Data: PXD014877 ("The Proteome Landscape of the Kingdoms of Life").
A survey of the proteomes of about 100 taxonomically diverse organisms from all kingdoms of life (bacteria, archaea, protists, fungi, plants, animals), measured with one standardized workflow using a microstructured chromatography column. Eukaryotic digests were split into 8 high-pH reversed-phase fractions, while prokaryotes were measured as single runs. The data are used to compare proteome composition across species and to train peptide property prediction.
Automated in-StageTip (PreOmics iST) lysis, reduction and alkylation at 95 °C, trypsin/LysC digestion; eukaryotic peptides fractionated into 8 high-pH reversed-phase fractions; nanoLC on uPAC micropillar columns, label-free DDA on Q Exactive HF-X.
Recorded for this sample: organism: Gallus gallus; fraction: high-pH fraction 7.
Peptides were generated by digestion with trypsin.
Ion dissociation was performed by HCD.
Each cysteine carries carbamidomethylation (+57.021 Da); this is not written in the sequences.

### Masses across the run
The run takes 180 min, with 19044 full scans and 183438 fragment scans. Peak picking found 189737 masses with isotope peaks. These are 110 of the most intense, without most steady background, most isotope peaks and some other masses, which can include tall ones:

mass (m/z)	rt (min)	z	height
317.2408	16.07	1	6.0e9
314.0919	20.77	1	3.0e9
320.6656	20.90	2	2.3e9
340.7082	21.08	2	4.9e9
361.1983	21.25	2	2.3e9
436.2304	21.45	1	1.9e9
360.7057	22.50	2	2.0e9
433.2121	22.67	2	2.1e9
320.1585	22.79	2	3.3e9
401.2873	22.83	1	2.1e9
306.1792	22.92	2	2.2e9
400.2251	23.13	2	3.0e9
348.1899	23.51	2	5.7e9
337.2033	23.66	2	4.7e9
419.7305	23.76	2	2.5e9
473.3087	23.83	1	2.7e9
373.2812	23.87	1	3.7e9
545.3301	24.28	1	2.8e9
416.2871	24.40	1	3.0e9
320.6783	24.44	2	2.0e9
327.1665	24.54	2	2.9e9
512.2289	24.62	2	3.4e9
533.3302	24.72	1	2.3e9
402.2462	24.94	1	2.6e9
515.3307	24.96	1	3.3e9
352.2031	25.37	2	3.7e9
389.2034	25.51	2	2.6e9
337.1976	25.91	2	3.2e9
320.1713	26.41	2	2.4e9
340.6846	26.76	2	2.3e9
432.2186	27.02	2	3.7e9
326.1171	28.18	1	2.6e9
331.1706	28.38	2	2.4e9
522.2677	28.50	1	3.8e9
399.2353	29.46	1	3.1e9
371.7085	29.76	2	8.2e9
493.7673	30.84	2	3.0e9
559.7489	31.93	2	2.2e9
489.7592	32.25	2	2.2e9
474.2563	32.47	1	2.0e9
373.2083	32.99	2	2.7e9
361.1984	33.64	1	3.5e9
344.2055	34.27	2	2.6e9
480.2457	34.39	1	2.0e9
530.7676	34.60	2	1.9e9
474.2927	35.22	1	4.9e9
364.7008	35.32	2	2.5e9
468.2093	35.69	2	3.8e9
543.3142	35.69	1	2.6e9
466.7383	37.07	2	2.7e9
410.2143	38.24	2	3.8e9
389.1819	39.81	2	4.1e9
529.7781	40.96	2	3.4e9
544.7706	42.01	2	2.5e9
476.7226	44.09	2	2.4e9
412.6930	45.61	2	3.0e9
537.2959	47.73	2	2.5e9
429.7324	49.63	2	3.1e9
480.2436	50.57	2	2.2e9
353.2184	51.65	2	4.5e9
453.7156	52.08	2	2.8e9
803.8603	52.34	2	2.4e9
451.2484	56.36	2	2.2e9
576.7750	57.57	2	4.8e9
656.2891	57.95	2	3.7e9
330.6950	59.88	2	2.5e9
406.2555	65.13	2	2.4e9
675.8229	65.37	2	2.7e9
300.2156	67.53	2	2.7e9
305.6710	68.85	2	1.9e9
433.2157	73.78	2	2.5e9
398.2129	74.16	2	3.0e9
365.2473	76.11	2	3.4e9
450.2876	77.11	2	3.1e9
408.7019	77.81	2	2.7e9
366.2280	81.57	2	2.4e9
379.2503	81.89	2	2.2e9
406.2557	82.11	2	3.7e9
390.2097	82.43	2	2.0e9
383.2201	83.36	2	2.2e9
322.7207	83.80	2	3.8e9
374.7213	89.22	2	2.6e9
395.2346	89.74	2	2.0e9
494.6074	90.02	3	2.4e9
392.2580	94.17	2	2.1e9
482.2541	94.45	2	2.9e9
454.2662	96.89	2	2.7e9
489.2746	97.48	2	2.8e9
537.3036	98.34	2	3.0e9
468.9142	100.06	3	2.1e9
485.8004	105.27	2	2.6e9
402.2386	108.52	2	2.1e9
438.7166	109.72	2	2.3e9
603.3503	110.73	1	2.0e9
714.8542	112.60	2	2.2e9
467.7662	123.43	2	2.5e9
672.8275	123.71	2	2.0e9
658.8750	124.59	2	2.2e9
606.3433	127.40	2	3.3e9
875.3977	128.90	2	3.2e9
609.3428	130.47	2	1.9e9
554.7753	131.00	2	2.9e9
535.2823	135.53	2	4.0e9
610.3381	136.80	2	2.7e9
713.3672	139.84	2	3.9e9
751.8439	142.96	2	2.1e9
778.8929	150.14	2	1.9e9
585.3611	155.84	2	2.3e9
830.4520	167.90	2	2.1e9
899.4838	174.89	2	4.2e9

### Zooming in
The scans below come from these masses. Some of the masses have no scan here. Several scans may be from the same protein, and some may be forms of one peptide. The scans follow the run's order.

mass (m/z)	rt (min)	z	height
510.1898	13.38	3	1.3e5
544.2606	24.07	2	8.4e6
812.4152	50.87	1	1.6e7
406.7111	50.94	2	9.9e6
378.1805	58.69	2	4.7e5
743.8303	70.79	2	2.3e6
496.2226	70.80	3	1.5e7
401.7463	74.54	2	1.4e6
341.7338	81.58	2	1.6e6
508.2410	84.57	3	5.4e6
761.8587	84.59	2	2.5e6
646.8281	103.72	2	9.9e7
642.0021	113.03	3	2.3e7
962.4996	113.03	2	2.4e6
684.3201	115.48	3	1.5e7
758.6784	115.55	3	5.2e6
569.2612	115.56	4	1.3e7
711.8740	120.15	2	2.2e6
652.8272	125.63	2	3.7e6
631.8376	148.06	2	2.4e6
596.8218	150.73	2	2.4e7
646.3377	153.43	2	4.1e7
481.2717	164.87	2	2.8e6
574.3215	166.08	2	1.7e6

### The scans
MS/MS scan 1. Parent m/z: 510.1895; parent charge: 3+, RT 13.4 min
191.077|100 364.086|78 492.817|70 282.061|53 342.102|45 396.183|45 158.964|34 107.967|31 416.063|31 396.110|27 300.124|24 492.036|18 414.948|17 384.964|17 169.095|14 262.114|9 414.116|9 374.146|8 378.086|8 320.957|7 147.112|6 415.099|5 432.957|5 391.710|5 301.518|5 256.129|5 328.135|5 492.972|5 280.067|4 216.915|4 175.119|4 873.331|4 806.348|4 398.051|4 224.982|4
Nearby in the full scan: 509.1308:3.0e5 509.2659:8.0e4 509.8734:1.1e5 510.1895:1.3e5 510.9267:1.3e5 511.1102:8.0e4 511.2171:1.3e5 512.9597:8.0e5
First choice: unidentified

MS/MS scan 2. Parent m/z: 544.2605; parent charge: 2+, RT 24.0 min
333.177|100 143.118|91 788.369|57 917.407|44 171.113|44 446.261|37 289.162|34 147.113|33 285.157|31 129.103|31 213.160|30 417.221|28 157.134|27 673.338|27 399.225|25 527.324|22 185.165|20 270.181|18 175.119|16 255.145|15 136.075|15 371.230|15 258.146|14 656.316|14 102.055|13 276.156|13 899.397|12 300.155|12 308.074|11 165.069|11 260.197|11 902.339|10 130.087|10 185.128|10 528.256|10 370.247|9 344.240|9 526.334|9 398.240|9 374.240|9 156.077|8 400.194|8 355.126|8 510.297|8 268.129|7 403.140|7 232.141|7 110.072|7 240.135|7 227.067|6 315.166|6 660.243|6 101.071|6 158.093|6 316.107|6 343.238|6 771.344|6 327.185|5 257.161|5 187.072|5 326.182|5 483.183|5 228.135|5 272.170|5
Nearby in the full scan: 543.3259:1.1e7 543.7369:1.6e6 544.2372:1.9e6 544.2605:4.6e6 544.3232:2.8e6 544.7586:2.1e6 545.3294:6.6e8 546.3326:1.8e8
First choice: GLEDQQQGGR
Reliability: confident
Protein: DnaJ homolog subfamily C member 10 (DNAJC10, A0A8V0ZPK3)
Peak identities: y(1) (175.119), y(2) (232.141), y(3) (289.162), y(4) (417.221), y(6) (673.338), y(7) (788.369), y(8) (917.407), b(2) (171.113), b(3) (300.155), y(1)-NH3 (158.093), y(4)-NH3 (400.194), y(5)-NH3 (528.256), y(6)-NH3 (656.316), y(7)-NH3 (771.344), y(8)-H2O (899.397), a(2) (143.118), imm. Q (101.071), imm. E (102.055)

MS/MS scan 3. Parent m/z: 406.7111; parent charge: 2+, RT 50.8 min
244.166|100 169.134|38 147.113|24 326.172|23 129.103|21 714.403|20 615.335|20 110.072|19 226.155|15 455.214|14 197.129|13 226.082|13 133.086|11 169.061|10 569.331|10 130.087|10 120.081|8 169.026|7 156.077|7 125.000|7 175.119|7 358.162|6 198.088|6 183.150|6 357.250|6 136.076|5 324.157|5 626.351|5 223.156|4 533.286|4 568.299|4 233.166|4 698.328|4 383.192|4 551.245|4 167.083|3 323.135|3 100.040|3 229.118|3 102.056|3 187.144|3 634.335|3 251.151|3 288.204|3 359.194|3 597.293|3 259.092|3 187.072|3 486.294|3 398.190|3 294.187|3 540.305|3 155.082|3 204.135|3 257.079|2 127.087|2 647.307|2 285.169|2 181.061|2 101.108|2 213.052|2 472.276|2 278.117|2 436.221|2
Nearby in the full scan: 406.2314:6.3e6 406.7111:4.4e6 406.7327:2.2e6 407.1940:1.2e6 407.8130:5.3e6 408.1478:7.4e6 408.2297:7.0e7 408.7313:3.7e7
First choice: [Acetyl]-GSGPIDPK
Reliability: confident
Protein: Serine/threonine-protein phosphatase 1 regulatory subunit 10 (PPP1R10, Q96QC0, Homo sapiens)
Peak identities: y(1) (147.113), y(2) (244.166), y(3) (359.194), y(4) (472.276), y(5) (569.331), y(5)²⁺ (285.169), y(6) (626.351), b(1) (100.040), b(2) (187.072), y(1)-H2O (129.103), y(1)-NH3 (130.087), y(2)-H2O (226.155), b(2)-H2O (169.061), b(3)-H2O (226.082), b(4)-H2O (323.135), b(5)-H2O (436.221), b(6)-H2O (551.245), PID internal (326.172), GPID internal (383.192), imm. K (101.108)

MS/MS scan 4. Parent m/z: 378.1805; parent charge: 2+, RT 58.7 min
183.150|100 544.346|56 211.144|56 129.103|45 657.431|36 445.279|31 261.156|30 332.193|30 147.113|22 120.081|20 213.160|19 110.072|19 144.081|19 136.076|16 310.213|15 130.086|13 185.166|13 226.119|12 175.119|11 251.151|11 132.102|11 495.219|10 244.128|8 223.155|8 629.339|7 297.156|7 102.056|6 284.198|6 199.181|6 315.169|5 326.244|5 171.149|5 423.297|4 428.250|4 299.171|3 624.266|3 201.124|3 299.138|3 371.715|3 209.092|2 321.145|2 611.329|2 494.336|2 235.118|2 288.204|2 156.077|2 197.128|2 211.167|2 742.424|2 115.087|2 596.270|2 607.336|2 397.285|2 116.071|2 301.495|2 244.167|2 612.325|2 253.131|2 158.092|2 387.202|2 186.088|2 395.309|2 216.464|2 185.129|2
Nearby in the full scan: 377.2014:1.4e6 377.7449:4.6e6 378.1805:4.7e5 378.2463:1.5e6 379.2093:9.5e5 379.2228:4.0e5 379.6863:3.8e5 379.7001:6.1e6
First choice: none found

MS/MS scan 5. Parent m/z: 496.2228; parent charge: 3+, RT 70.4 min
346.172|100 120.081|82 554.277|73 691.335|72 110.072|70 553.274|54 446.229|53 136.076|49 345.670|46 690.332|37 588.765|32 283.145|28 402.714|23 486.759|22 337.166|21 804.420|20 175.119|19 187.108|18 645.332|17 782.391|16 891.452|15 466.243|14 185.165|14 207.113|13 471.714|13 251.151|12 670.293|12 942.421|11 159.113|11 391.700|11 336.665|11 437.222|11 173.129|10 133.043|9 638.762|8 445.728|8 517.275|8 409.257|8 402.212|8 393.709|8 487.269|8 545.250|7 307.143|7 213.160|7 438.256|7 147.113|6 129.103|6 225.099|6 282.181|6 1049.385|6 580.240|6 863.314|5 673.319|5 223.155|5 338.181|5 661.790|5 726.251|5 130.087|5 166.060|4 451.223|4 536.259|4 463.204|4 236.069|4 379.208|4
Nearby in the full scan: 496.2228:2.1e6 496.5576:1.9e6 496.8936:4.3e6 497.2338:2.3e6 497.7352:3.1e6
First choice: FYSFCHQENVR
Reliability: confident
Protein: DnaJ homolog subfamily C member 10 (DNAJC10, A0A8V0ZPK3)
Peak identities: y(1) (175.119), y(4) (517.275), y(5) (645.332), y(6) (782.391), y(6)²⁺ (391.700), y(7) (942.421), y(7)²⁺ (471.714), y(9)²⁺ (588.765), y(10)²⁺ (670.293), y(7)-NH3²⁺ (463.204), a(2) (283.145), imm. H (110.072), imm. F (120.081), imm. C(cam) (133.043), imm. Y (136.076)

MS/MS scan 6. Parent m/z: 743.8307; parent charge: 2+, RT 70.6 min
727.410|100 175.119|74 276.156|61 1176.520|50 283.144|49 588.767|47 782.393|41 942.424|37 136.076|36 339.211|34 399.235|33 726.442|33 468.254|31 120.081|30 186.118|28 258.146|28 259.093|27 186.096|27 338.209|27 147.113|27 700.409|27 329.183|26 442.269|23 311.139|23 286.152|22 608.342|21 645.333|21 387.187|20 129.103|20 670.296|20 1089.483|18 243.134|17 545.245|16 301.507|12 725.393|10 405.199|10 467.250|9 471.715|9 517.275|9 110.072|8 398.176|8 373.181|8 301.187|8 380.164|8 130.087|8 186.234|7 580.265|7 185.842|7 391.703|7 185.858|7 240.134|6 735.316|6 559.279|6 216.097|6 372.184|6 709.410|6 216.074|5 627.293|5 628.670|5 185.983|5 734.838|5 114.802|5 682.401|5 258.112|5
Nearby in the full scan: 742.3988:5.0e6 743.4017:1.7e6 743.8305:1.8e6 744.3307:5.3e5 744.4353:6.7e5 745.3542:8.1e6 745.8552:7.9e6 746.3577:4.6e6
Same neutral mass as scan 5, in a different charge state and at about the same time. Shared peaks include that scan's y(4), y(5), y(6), y(6)²⁺, y(7), y(7)²⁺, y(9)²⁺ and y(10)²⁺.
First choice: FYSFCHQENVR
Reliability: confident
Protein: DnaJ homolog subfamily C member 10 (DNAJC10, A0A8V0ZPK3)
Peak identities: y(1) (175.119), y(4) (517.275), y(5) (645.333), y(6) (782.393), y(6)²⁺ (391.703), y(7) (942.424), y(7)²⁺ (471.715), y(8) (1089.483), y(9) (1176.520), y(9)²⁺ (588.767), y(10)²⁺ (670.296), b(2) (311.139), b(3) (398.176), b(4) (545.245), b(3)-H2O (380.164), a(2) (283.144), parent-H2O²⁺ (734.838), parent-NH3²⁺ (735.316), imm. H (110.072), imm. F (120.081), imm. Y (136.076)

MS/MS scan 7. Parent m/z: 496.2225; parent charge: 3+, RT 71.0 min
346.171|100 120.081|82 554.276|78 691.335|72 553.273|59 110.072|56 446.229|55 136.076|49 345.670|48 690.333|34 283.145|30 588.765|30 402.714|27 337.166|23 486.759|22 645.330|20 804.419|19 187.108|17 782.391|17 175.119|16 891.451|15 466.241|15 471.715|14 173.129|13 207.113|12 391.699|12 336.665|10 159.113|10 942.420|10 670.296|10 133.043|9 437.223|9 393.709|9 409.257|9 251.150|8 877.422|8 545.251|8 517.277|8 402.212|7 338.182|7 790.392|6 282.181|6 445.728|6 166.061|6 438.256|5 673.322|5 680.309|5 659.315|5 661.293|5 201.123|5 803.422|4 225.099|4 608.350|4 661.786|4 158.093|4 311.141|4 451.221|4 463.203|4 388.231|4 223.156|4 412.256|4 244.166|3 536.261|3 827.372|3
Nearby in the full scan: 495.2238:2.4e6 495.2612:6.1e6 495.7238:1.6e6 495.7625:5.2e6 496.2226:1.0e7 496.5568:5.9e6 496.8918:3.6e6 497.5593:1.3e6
Same precursor as scan 5. Shared peaks include scan 5's y(4), y(5), y(6), y(6)²⁺, y(7), y(7)²⁺, y(9)²⁺ and y(10)²⁺.
First choice: FYSFCHQENVR
Reliability: confident
Protein: DnaJ homolog subfamily C member 10 (DNAJC10, A0A8V0ZPK3)
Peak identities: y(1) (175.119), y(3) (388.231), y(4) (517.277), y(5) (645.330), y(6) (782.391), y(6)²⁺ (391.699), y(7) (942.420), y(7)²⁺ (471.715), y(8)²⁺ (545.251), y(9)²⁺ (588.765), y(10)²⁺ (670.296), b(2) (311.141), y(1)-NH3 (158.093), y(7)-NH3²⁺ (463.203), y(10)-H2O²⁺ (661.293), y(10)-NH3²⁺ (661.786), a(2) (283.145), imm. H (110.072), imm. F (120.081), imm. C(cam) (133.043), imm. Y (136.076)

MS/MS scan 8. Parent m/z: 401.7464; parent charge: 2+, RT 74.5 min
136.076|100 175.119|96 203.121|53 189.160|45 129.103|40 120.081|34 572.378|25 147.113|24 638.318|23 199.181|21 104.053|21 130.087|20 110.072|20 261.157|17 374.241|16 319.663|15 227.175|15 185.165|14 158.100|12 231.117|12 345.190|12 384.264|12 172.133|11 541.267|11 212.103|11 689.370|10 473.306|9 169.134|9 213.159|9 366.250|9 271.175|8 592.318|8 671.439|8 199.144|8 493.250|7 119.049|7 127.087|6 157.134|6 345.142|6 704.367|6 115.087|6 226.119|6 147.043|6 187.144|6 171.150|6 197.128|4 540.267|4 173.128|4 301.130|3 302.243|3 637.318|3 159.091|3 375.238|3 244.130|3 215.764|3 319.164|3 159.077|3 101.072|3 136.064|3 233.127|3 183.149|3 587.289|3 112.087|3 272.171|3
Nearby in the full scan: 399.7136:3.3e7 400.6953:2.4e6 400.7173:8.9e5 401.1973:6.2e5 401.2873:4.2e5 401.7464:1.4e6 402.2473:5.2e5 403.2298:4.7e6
First choice: MVVVLNK
Reliability: confident
Protein: Selenocysteine-specific elongation factor (EEFSEC, A0A3Q3AKC4)
Peak identities: y(1) (147.113), y(2) (261.157), y(3) (374.241), y(4) (473.306), y(5) (572.378), b(2) (231.117), y(1)-H2O (129.103), y(1)-NH3 (130.087), y(2)-NH3 (244.130), a(2) (203.121), imm. M (104.053)

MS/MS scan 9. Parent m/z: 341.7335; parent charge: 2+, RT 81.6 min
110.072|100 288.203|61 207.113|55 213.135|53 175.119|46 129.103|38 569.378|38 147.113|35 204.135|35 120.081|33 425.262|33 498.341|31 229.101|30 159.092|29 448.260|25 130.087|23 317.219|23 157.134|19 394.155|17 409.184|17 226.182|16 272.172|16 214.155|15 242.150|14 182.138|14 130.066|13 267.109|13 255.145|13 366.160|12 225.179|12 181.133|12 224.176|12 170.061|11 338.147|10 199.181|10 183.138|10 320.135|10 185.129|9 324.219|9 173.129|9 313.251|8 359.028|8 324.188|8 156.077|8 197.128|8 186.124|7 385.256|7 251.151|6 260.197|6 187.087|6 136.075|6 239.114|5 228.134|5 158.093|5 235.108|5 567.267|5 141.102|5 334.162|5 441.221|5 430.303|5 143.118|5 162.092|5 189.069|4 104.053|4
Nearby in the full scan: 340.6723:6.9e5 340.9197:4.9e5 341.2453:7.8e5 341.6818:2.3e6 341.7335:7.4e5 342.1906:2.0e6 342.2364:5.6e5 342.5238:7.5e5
First choice: no reliable match

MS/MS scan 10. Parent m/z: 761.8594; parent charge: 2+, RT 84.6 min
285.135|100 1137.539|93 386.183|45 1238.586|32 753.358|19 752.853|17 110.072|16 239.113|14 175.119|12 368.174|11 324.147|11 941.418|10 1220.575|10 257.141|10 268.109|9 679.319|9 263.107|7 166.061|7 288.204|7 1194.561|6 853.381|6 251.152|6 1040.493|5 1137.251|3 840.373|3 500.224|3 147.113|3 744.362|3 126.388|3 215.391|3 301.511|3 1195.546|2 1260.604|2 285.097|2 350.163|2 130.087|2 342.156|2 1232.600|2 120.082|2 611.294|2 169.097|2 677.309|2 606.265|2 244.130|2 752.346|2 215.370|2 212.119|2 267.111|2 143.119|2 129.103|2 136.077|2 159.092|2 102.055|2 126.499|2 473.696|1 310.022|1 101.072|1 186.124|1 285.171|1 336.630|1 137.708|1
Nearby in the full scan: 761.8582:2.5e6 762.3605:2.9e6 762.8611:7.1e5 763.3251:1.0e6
First choice: FHTPVTYAMQGDR
Reliability: confident
Protein: Selenocysteine-specific elongation factor (EEFSEC, A0A3Q3AKC4)
Peak identities: y(1) (175.119), y(5) (606.265), y(6) (677.309), y(7) (840.373), y(8) (941.418), y(9) (1040.493), y(10) (1137.539), y(11) (1238.586), b(2) (285.135), b(3) (386.183), y(11)-H2O (1220.575), y(12)-H2O²⁺ (679.319), b(3)-H2O (368.174), a(2) (257.141), parent-H2O²⁺ (752.853), HT internal (239.113), imm. Q (101.072), imm. H (110.072), imm. F (120.082), imm. Y (136.077), parent-H2O²⁺ M+1 (753.358)

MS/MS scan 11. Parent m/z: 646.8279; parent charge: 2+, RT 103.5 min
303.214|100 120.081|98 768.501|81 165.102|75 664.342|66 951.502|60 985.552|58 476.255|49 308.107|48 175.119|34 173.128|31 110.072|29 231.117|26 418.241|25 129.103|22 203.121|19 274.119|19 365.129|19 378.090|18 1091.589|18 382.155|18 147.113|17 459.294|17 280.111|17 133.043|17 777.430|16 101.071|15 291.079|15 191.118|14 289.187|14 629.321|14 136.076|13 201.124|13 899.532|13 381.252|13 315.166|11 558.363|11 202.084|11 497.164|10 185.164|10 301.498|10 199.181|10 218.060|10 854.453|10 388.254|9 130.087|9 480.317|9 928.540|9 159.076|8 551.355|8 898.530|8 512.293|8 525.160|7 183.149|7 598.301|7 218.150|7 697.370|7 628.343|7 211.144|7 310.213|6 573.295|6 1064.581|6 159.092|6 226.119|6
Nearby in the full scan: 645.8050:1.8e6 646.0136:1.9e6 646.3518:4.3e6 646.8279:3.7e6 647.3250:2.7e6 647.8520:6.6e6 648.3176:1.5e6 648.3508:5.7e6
First choice: FCGCPIVAVAAK
Reliability: confident
Protein: Selenocysteine-specific elongation factor (EEFSEC, A0A3Q3AKC4)
Peak identities: y(1) (147.113), y(2) (218.150), y(3) (289.187), y(4) (388.254), y(5) (459.294), y(6) (558.363), y(8) (768.501), y(10) (985.552), y(11)²⁺ (573.295), b(2) (308.107), b(3) (365.129), b(4) (525.160), y(1)-H2O (129.103), y(1)-NH3 (130.087), y(2)-NH3 (201.124), a(2) (280.111), a(4) (497.164), PIV internal (310.213), CGC internal (378.090), PIVA internal (381.252), PIVAV internal (480.317), PIVAVA internal (551.355), imm. F (120.081), imm. C(cam) (133.043)

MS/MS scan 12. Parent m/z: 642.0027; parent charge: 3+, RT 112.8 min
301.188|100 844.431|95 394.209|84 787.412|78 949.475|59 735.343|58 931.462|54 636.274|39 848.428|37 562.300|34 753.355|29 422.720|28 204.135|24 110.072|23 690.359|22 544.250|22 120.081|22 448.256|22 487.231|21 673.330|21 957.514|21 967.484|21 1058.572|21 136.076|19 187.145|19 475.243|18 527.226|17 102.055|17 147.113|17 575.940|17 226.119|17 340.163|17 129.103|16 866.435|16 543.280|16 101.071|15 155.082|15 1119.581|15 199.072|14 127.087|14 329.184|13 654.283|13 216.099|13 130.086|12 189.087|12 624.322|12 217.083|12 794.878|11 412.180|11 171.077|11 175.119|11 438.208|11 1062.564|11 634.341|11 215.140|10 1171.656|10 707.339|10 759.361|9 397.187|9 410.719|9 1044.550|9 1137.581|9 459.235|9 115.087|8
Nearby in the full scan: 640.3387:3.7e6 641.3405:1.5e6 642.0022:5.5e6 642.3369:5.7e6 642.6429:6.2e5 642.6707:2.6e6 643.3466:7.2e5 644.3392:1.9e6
First choice: ESVNSHVITLGPQNFPGK
Reliability: confident
Protein: DnaJ homolog subfamily C member 10 (DNAJC10, A0A8V0ZPK3)
Peak identities: y(1) (147.113), y(2) (204.135), y(3) (301.188), y(4) (448.256), y(5) (562.300), y(6) (690.359), y(7) (787.412), y(7)²⁺ (394.209), y(8) (844.431), y(8)²⁺ (422.720), y(9) (957.514), y(10) (1058.572), y(11) (1171.656), b(2) (217.083), b(6) (654.283), b(7) (753.355), b(8) (866.435), b(9) (967.484), y(1)-H2O (129.103), y(1)-NH3 (130.086), y(6)-NH3 (673.330), b(2)-H2O (199.072), b(4)-H2O (412.180), b(6)-H2O (636.274), b(7)-H2O (735.343), b(8)-H2O (848.428), b(9)-H2O (949.475), b(9)-H2O²⁺ (475.243), b(10)-H2O (1062.564), b(11)-H2O (1119.581), a(1) (102.055), a(2) (189.087), GP-CO internal (127.087), GP internal (155.082), IT-CO internal (187.145), IT internal (215.140), PQ internal (226.119), PQN internal (340.163), GPQN internal (397.187), VNSH internal (438.208), PQNF internal (487.231), imm. Q (101.071), imm. H (110.072), imm. F (120.081)

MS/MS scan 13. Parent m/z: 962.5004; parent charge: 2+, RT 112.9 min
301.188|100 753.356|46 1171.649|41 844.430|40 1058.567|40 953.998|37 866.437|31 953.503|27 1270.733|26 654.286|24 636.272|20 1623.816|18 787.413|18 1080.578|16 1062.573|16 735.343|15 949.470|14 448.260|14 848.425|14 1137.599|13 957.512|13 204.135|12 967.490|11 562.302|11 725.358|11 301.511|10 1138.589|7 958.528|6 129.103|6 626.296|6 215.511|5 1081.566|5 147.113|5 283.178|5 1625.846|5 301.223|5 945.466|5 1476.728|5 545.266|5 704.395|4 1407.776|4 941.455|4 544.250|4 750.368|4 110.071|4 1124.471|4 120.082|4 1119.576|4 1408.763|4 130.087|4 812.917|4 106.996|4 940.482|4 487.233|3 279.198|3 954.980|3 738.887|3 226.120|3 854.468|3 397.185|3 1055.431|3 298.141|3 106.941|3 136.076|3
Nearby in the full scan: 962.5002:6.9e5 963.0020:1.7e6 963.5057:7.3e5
The same neutral mass as scan 12, at another charge and at about the same time. Recurring here: scan 12's y(3), y(4), y(5), y(7), y(8), y(9), y(10) and y(11).
First choice: ESVNSHVITLGPQNFPGK
Reliability: confident
Protein: DnaJ homolog subfamily C member 10 (DNAJC10, A0A8V0ZPK3)
Peak identities: y(1) (147.113), y(2) (204.135), y(3) (301.188), y(4) (448.260), y(5) (562.302), y(7) (787.413), y(8) (844.430), y(9) (957.512), y(10) (1058.567), y(11) (1171.649), y(12) (1270.733), y(13) (1407.776), y(13)²⁺ (704.395), y(16)²⁺ (854.468), b(6) (654.286), b(7) (753.356), b(8) (866.437), b(9) (967.490), b(10) (1080.578), b(11) (1137.599), b(14) (1476.728), b(14)²⁺ (738.887), b(15) (1623.816), y(1)-H2O (129.103), y(1)-NH3 (130.087), y(3)-H2O (283.178), y(5)-NH3 (545.266), y(9)-NH3 (940.482), b(3)-H2O (298.141), b(6)-H2O (636.272), b(7)-H2O (735.343), b(8)-H2O (848.425), b(9)-H2O (949.470), b(10)-H2O (1062.573), b(11)-H2O (1119.576), a(6) (626.296), a(7) (725.358), parent-H2O²⁺ (953.503), parent-NH3²⁺ (953.998), PQ internal (226.120), GPQN internal (397.185), PQNF internal (487.233), imm. H (110.071), imm. F (120.082)

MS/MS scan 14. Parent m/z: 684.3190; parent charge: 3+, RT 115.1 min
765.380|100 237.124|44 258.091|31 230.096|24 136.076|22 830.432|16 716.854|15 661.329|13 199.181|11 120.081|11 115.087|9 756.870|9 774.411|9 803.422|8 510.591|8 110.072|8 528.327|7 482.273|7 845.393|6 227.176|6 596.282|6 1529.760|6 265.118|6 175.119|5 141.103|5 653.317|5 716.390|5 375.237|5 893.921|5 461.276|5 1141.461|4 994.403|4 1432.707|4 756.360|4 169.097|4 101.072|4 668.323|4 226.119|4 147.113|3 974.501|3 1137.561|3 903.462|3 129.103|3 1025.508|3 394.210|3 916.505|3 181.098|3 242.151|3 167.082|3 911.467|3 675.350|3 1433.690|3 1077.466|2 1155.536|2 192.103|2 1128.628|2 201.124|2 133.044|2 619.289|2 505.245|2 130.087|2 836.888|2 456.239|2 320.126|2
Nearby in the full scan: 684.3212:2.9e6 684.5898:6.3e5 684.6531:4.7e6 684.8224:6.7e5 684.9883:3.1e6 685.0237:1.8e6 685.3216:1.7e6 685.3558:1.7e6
First choice: TYPCPPYFNHLGNDVTR
Reliability: confident
Protein: DNA-directed RNA polymerase (POLRMT, E1BZ13)
Peak identities: y(1) (175.119), y(3) (375.237), y(6) (661.329), y(7) (774.411), y(8) (911.467), y(8)²⁺ (456.239), y(9) (1025.508), y(11)²⁺ (668.323), y(12) (1432.707), y(12)²⁺ (716.854), y(13) (1529.760), y(13)²⁺ (765.380), y(14)²⁺ (845.393), y(15)²⁺ (893.921), y(15)³⁺ (596.282), b(2) (265.118), y(13)-NH3²⁺ (756.870), y(14)-NH3²⁺ (836.888), a(2) (237.124), VT internal (201.124), PC-CO internal (230.096), PC internal (258.091), PPYF internal (505.245), PPYFN internal (619.289), imm. H (110.072), imm. F (120.081), imm. C(cam) (133.044), imm. Y (136.076)

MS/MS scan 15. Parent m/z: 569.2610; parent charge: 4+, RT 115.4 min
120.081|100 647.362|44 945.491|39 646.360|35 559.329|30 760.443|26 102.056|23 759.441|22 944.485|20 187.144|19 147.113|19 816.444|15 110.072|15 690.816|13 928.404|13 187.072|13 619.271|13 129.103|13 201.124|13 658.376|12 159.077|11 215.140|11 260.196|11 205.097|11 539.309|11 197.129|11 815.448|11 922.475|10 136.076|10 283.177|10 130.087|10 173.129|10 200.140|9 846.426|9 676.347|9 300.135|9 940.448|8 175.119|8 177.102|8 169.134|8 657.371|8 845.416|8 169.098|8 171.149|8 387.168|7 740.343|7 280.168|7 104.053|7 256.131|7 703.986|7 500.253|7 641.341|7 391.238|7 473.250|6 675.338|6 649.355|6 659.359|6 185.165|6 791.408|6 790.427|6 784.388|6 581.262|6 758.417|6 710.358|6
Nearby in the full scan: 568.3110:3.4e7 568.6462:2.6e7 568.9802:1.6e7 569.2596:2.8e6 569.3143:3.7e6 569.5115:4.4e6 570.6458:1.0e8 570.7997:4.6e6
First choice: FGTLDCTVHEGLCNMHNIR
Reliability: probable
Protein: DnaJ homolog subfamily C member 10 (DNAJC10, A0A8V0ZPK3)
Peak identities: y(1) (175.119), y(4) (539.309), y(6) (784.388), y(11)²⁺ (690.816), y(15)²⁺ (928.404), y(15)³⁺ (619.271), b(2) (205.097), a(2) (177.102), imm. E (102.056), imm. M (104.053), imm. H (110.072), imm. F (120.081)

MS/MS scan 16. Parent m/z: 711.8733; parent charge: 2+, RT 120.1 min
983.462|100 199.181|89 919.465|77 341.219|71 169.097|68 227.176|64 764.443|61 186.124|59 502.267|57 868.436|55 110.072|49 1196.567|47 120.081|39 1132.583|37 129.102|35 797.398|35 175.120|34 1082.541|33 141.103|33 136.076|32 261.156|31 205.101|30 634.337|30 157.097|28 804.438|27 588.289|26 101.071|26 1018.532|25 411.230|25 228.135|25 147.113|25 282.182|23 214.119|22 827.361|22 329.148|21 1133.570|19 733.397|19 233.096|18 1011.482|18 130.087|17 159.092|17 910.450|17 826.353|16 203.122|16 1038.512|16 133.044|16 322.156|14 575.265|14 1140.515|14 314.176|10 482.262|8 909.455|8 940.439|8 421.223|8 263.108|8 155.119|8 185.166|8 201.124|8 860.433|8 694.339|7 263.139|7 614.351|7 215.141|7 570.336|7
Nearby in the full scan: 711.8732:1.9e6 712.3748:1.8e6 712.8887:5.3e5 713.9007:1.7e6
First choice: LLNVDAYNVVM[Oxidation]R
Reliability: confident
Protein: DNA-directed RNA polymerase (POLRMT, E1BZ13)
Peak identities: y(1) (175.120), y(2) (322.156), y(3) (421.223), y(5) (634.337), y(6) (797.398), y(7) (868.436), y(8) (983.462), y(9) (1082.541), y(10) (1196.567), b(2) (227.176), b(3) (341.219), y(5)-CH4SO (570.336), y(6)-CH4SO (733.397), y(7)-CH4SO (804.438), y(8)-CH4SO (919.465), y(9)-CH4SO (1018.532), y(10)-CH4SO (1132.583), a(2) (199.181), NVD internal (329.148), imm. Y (136.076)

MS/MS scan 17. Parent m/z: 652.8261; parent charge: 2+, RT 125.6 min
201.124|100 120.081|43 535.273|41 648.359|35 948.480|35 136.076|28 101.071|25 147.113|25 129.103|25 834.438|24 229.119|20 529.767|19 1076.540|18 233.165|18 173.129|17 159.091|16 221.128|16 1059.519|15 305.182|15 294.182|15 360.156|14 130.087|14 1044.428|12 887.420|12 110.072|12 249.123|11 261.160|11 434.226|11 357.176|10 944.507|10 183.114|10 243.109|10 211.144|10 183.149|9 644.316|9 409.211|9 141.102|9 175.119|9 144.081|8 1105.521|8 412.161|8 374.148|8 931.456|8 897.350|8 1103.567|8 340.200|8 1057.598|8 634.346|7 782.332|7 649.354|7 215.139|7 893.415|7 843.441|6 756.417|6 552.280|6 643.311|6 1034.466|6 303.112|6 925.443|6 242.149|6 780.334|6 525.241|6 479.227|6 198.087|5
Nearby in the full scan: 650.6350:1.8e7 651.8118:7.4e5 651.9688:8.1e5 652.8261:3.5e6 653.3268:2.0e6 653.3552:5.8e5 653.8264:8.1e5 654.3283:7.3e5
First choice: DIQNWLTESAK
Reliability: confident
Protein: DNA-directed RNA polymerase (POLRMT, E1BZ13)
Peak identities: y(1) (147.113), y(3) (305.182), y(4) (434.226), y(5) (535.273), y(6) (648.359), y(7) (834.438), y(8) (948.480), y(9) (1076.540), b(2) (229.119), b(3) (357.176), y(1)-H2O (129.103), y(1)-NH3 (130.087), y(7)-NH3²⁺ (409.211), y(8)-NH3 (931.456), y(9)-NH3 (1059.519), y(9)-H2O²⁺ (529.767), a(2) (201.124), parent-NH3²⁺ (644.316), LT internal (215.139), IQ internal (242.149), QN internal (243.109), imm. Q (101.071), imm. W (159.091)

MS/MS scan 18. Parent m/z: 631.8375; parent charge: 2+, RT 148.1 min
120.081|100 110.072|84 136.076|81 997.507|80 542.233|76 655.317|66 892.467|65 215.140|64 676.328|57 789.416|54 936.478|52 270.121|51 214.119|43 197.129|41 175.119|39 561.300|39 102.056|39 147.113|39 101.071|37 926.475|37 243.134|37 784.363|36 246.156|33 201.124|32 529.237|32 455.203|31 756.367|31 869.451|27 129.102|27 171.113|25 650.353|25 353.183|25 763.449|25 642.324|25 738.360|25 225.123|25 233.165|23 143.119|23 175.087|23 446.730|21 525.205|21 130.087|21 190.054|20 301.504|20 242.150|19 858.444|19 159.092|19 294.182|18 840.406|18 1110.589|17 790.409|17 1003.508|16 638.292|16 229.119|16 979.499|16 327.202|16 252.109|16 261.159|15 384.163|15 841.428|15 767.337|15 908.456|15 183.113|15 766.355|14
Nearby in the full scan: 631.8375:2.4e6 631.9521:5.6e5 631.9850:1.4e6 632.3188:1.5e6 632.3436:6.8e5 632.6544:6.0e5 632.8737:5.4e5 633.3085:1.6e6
First choice: GGVLFLN[Deamidated]SLDAR
Reliability: probable
Protein: DnaJ homolog subfamily C member 10 (DNAJC10, A0A8V0ZPK3)
Peak identities: y(1) (175.119), y(2) (246.156), y(5) (561.300), y(6) (676.328), y(8) (936.478), b(3) (214.119), b(4) (327.202), b(8) (789.416), imm. F (120.081)

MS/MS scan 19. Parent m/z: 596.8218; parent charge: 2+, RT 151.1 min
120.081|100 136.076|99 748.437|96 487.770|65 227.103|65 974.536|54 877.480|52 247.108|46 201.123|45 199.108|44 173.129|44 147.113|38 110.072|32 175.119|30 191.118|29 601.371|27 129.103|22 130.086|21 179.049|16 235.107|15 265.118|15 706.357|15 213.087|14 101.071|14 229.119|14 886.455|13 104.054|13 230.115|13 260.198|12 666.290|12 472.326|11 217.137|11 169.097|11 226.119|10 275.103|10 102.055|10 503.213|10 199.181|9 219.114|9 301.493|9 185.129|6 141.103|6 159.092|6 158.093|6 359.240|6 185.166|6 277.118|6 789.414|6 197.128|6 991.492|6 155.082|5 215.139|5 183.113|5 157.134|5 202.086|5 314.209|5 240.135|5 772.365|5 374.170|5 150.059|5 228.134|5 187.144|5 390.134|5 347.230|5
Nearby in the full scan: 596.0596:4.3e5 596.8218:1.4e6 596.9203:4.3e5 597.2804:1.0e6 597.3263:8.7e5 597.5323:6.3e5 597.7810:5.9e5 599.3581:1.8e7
First choice: FAPEFEILAR
Reliability: likely
Other possibilities: FAPEFELLAR - unlikely
Protein: DnaJ homolog subfamily C member 10 (DNAJC10, A0A8V0ZPK3)
Peak identities (top candidate): y(1) (175.119), y(3) (359.240), y(4) (472.326), y(5) (601.371), y(6) (748.437), y(7) (877.480), y(8) (974.536), y(8)²⁺ (487.770), b(2) (219.114), y(1)-NH3 (158.093), a(2) (191.118), PEF internal (374.170), PEFE internal (503.213), imm. E (102.055), imm. F (120.081)

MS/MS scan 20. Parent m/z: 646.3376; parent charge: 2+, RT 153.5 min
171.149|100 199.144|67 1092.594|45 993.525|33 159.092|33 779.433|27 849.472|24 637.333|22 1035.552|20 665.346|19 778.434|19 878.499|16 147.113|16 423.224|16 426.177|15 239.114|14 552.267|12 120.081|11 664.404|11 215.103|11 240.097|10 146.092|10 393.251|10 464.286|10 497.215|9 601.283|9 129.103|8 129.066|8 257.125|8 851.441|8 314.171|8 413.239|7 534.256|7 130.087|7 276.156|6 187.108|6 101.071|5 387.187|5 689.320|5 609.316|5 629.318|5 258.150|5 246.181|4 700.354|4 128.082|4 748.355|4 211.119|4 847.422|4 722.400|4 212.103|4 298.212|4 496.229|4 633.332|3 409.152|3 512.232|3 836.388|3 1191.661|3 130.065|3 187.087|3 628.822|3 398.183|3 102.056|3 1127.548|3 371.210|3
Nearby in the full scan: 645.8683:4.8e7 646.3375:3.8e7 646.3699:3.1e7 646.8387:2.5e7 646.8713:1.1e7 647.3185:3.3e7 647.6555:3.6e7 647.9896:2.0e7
First choice: QQWALLEFEK
Reliability: confident
Protein: Selenocysteine-specific elongation factor (EEFSEC, A0A3Q3AKC4)
Peak identities: y(1) (147.113), y(2) (276.156), y(3) (423.224), y(4) (552.267), y(5) (665.346), y(6) (778.434), y(7) (849.472), y(8) (1035.552), b(2) (257.125), y(1)-H2O (129.103), y(1)-NH3 (130.087), y(4)-H2O (534.256), b(2)-H2O (239.114), b(2)-NH3 (240.097), b(3)-NH3 (426.177), b(4)-H2O (496.229), b(4)-NH3 (497.215), b(5)-H2O (609.316), b(6)-H2O (722.400), b(7)-H2O (851.441), b(9)-H2O (1127.548), a(1) (101.071), parent-H2O²⁺ (637.333), ALL internal (298.212), WAL internal (371.210), imm. E (102.056), imm. F (120.081), imm. W (159.092)

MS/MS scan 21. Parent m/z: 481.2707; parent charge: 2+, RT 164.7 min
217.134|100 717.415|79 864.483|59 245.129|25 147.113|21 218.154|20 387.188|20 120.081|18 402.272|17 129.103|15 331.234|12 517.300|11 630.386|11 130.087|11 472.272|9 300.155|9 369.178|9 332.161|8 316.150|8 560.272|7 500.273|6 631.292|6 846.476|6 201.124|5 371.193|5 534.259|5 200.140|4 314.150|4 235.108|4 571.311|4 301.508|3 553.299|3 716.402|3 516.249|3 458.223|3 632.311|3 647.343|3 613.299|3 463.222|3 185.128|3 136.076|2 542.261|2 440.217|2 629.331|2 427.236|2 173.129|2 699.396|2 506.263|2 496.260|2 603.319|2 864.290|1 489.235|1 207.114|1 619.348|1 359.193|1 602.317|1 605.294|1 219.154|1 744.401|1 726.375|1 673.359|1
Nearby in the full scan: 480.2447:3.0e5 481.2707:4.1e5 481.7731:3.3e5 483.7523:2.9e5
First choice: IM[Oxidation]ALDAIAK
Reliability: probable
Protein: Arylacetamide deacetylase-like 2 (AADACL2, Q6P093, Homo sapiens)
Peak identities: y(1) (147.113), y(2) (218.154), y(3) (331.234), y(4) (402.272), y(5) (517.300), y(6) (630.386), b(3) (332.161), b(5) (560.272), b(7) (744.401), y(1)-H2O (129.103), y(1)-NH3 (130.087), y(2)-H2O (200.140), y(2)-NH3 (201.124), y(5)-NH3 (500.273), b(3)-H2O (314.150), b(4)-H2O (427.236), b(5)-H2O (542.261), b(6)-H2O (613.299), b(7)-H2O (726.375), a(7) (716.402), parent-H2O²⁺ (472.272), ALD internal (300.155), ALDA internal (371.193)

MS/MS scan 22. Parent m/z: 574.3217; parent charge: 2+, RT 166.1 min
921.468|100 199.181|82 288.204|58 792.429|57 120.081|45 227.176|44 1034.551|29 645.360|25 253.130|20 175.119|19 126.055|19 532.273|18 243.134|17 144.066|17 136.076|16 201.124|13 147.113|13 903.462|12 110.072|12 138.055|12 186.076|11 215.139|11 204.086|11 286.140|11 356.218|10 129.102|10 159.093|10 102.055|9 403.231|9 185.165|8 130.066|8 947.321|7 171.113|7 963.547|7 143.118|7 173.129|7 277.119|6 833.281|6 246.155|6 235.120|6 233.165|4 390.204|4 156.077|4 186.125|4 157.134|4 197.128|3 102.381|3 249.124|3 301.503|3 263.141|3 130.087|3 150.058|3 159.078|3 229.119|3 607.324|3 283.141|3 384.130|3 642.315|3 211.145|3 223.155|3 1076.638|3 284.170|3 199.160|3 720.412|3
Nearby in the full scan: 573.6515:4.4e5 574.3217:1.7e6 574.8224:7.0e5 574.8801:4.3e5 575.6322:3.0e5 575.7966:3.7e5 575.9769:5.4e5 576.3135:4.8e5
First choice: ILEFIEDLR
Reliability: confident
Protein: DnaJ homolog subfamily C member 10 (DNAJC10, A0A8V0ZPK3)
Peak identities: y(1) (175.119), y(2) (288.204), y(3) (403.231), y(4) (532.273), y(5) (645.360), y(6) (792.429), y(7) (921.468), y(8) (1034.551), b(2) (227.176), b(3) (356.218), y(7)-H2O (903.462), a(2) (199.181), DL-CO internal (201.124), LE-CO internal (215.139), DL internal (229.119), LE internal (243.134), EF-CO internal (249.124), EF internal (277.119), LEF internal (390.204), imm. E (102.055), imm. F (120.081)

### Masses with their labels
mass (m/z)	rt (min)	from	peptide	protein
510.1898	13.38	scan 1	not assigned	-
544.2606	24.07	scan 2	GLEDQQQGGR	DNAJC10
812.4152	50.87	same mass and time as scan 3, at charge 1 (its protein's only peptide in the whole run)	[Acetyl]-GSGPIDPK	PPP1R10 (rests on one peptide)
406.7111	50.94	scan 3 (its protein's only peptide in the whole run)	[Acetyl]-GSGPIDPK	PPP1R10 (rests on one peptide)
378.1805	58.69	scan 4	not assigned	-
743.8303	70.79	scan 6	FYSFCHQENVR	DNAJC10
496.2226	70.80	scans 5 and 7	FYSFCHQENVR	DNAJC10
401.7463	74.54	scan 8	MVVVLNK	EEFSEC
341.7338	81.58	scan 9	not assigned	-
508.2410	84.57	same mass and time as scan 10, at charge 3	FHTPVTYAMQGDR	EEFSEC
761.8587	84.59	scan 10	FHTPVTYAMQGDR	EEFSEC
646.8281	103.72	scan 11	FCGCPIVAVAAK	EEFSEC
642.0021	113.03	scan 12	ESVNSHVITLGPQNFPGK	DNAJC10
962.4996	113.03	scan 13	ESVNSHVITLGPQNFPGK	DNAJC10
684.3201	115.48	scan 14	TYPCPPYFNHLGNDVTR	POLRMT
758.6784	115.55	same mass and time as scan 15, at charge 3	FGTLDCTVHEGLCNMHNIR	DNAJC10
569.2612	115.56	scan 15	FGTLDCTVHEGLCNMHNIR	DNAJC10
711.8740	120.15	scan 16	LLNVDAYNVVM[Oxidation]R	POLRMT
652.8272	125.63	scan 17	DIQNWLTESAK	POLRMT
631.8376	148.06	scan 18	GGVLFLN[Deamidated]SLDAR	DNAJC10
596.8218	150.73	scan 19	FAPEFEILAR (I or L uncertain)	DNAJC10
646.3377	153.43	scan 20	QQWALLEFEK	EEFSEC
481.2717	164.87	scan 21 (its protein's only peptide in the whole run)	IM[Oxidation]ALDAIAK	AADACL2 (rests on one peptide)
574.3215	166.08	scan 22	ILEFIEDLR	DNAJC10

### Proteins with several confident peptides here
- Scans 2, 5, 6, 7, 12, 13, 15, 18, 19 and 22: 7 peptides of DnaJ homolog subfamily C member 10 (DNAJC10, A0A8V0ZPK3). These scans cover residues 102-111, 326-337, 461-478, 515-533, 558-566, 631-641 and 718-727 of its 809 residues.
- Scans 8, 10, 11 and 20: 4 peptides of Selenocysteine-specific elongation factor (EEFSEC, A0A3Q3AKC4). These scans cover residues 131-137, 166-177, 263-275 and 393-402 of its 578 residues.
- Scans 14, 16 and 17: 3 peptides of DNA-directed RNA polymerase (POLRMT, E1BZ13). These scans cover residues 261-272, 812-828 and 1054-1064 of its 1236 residues.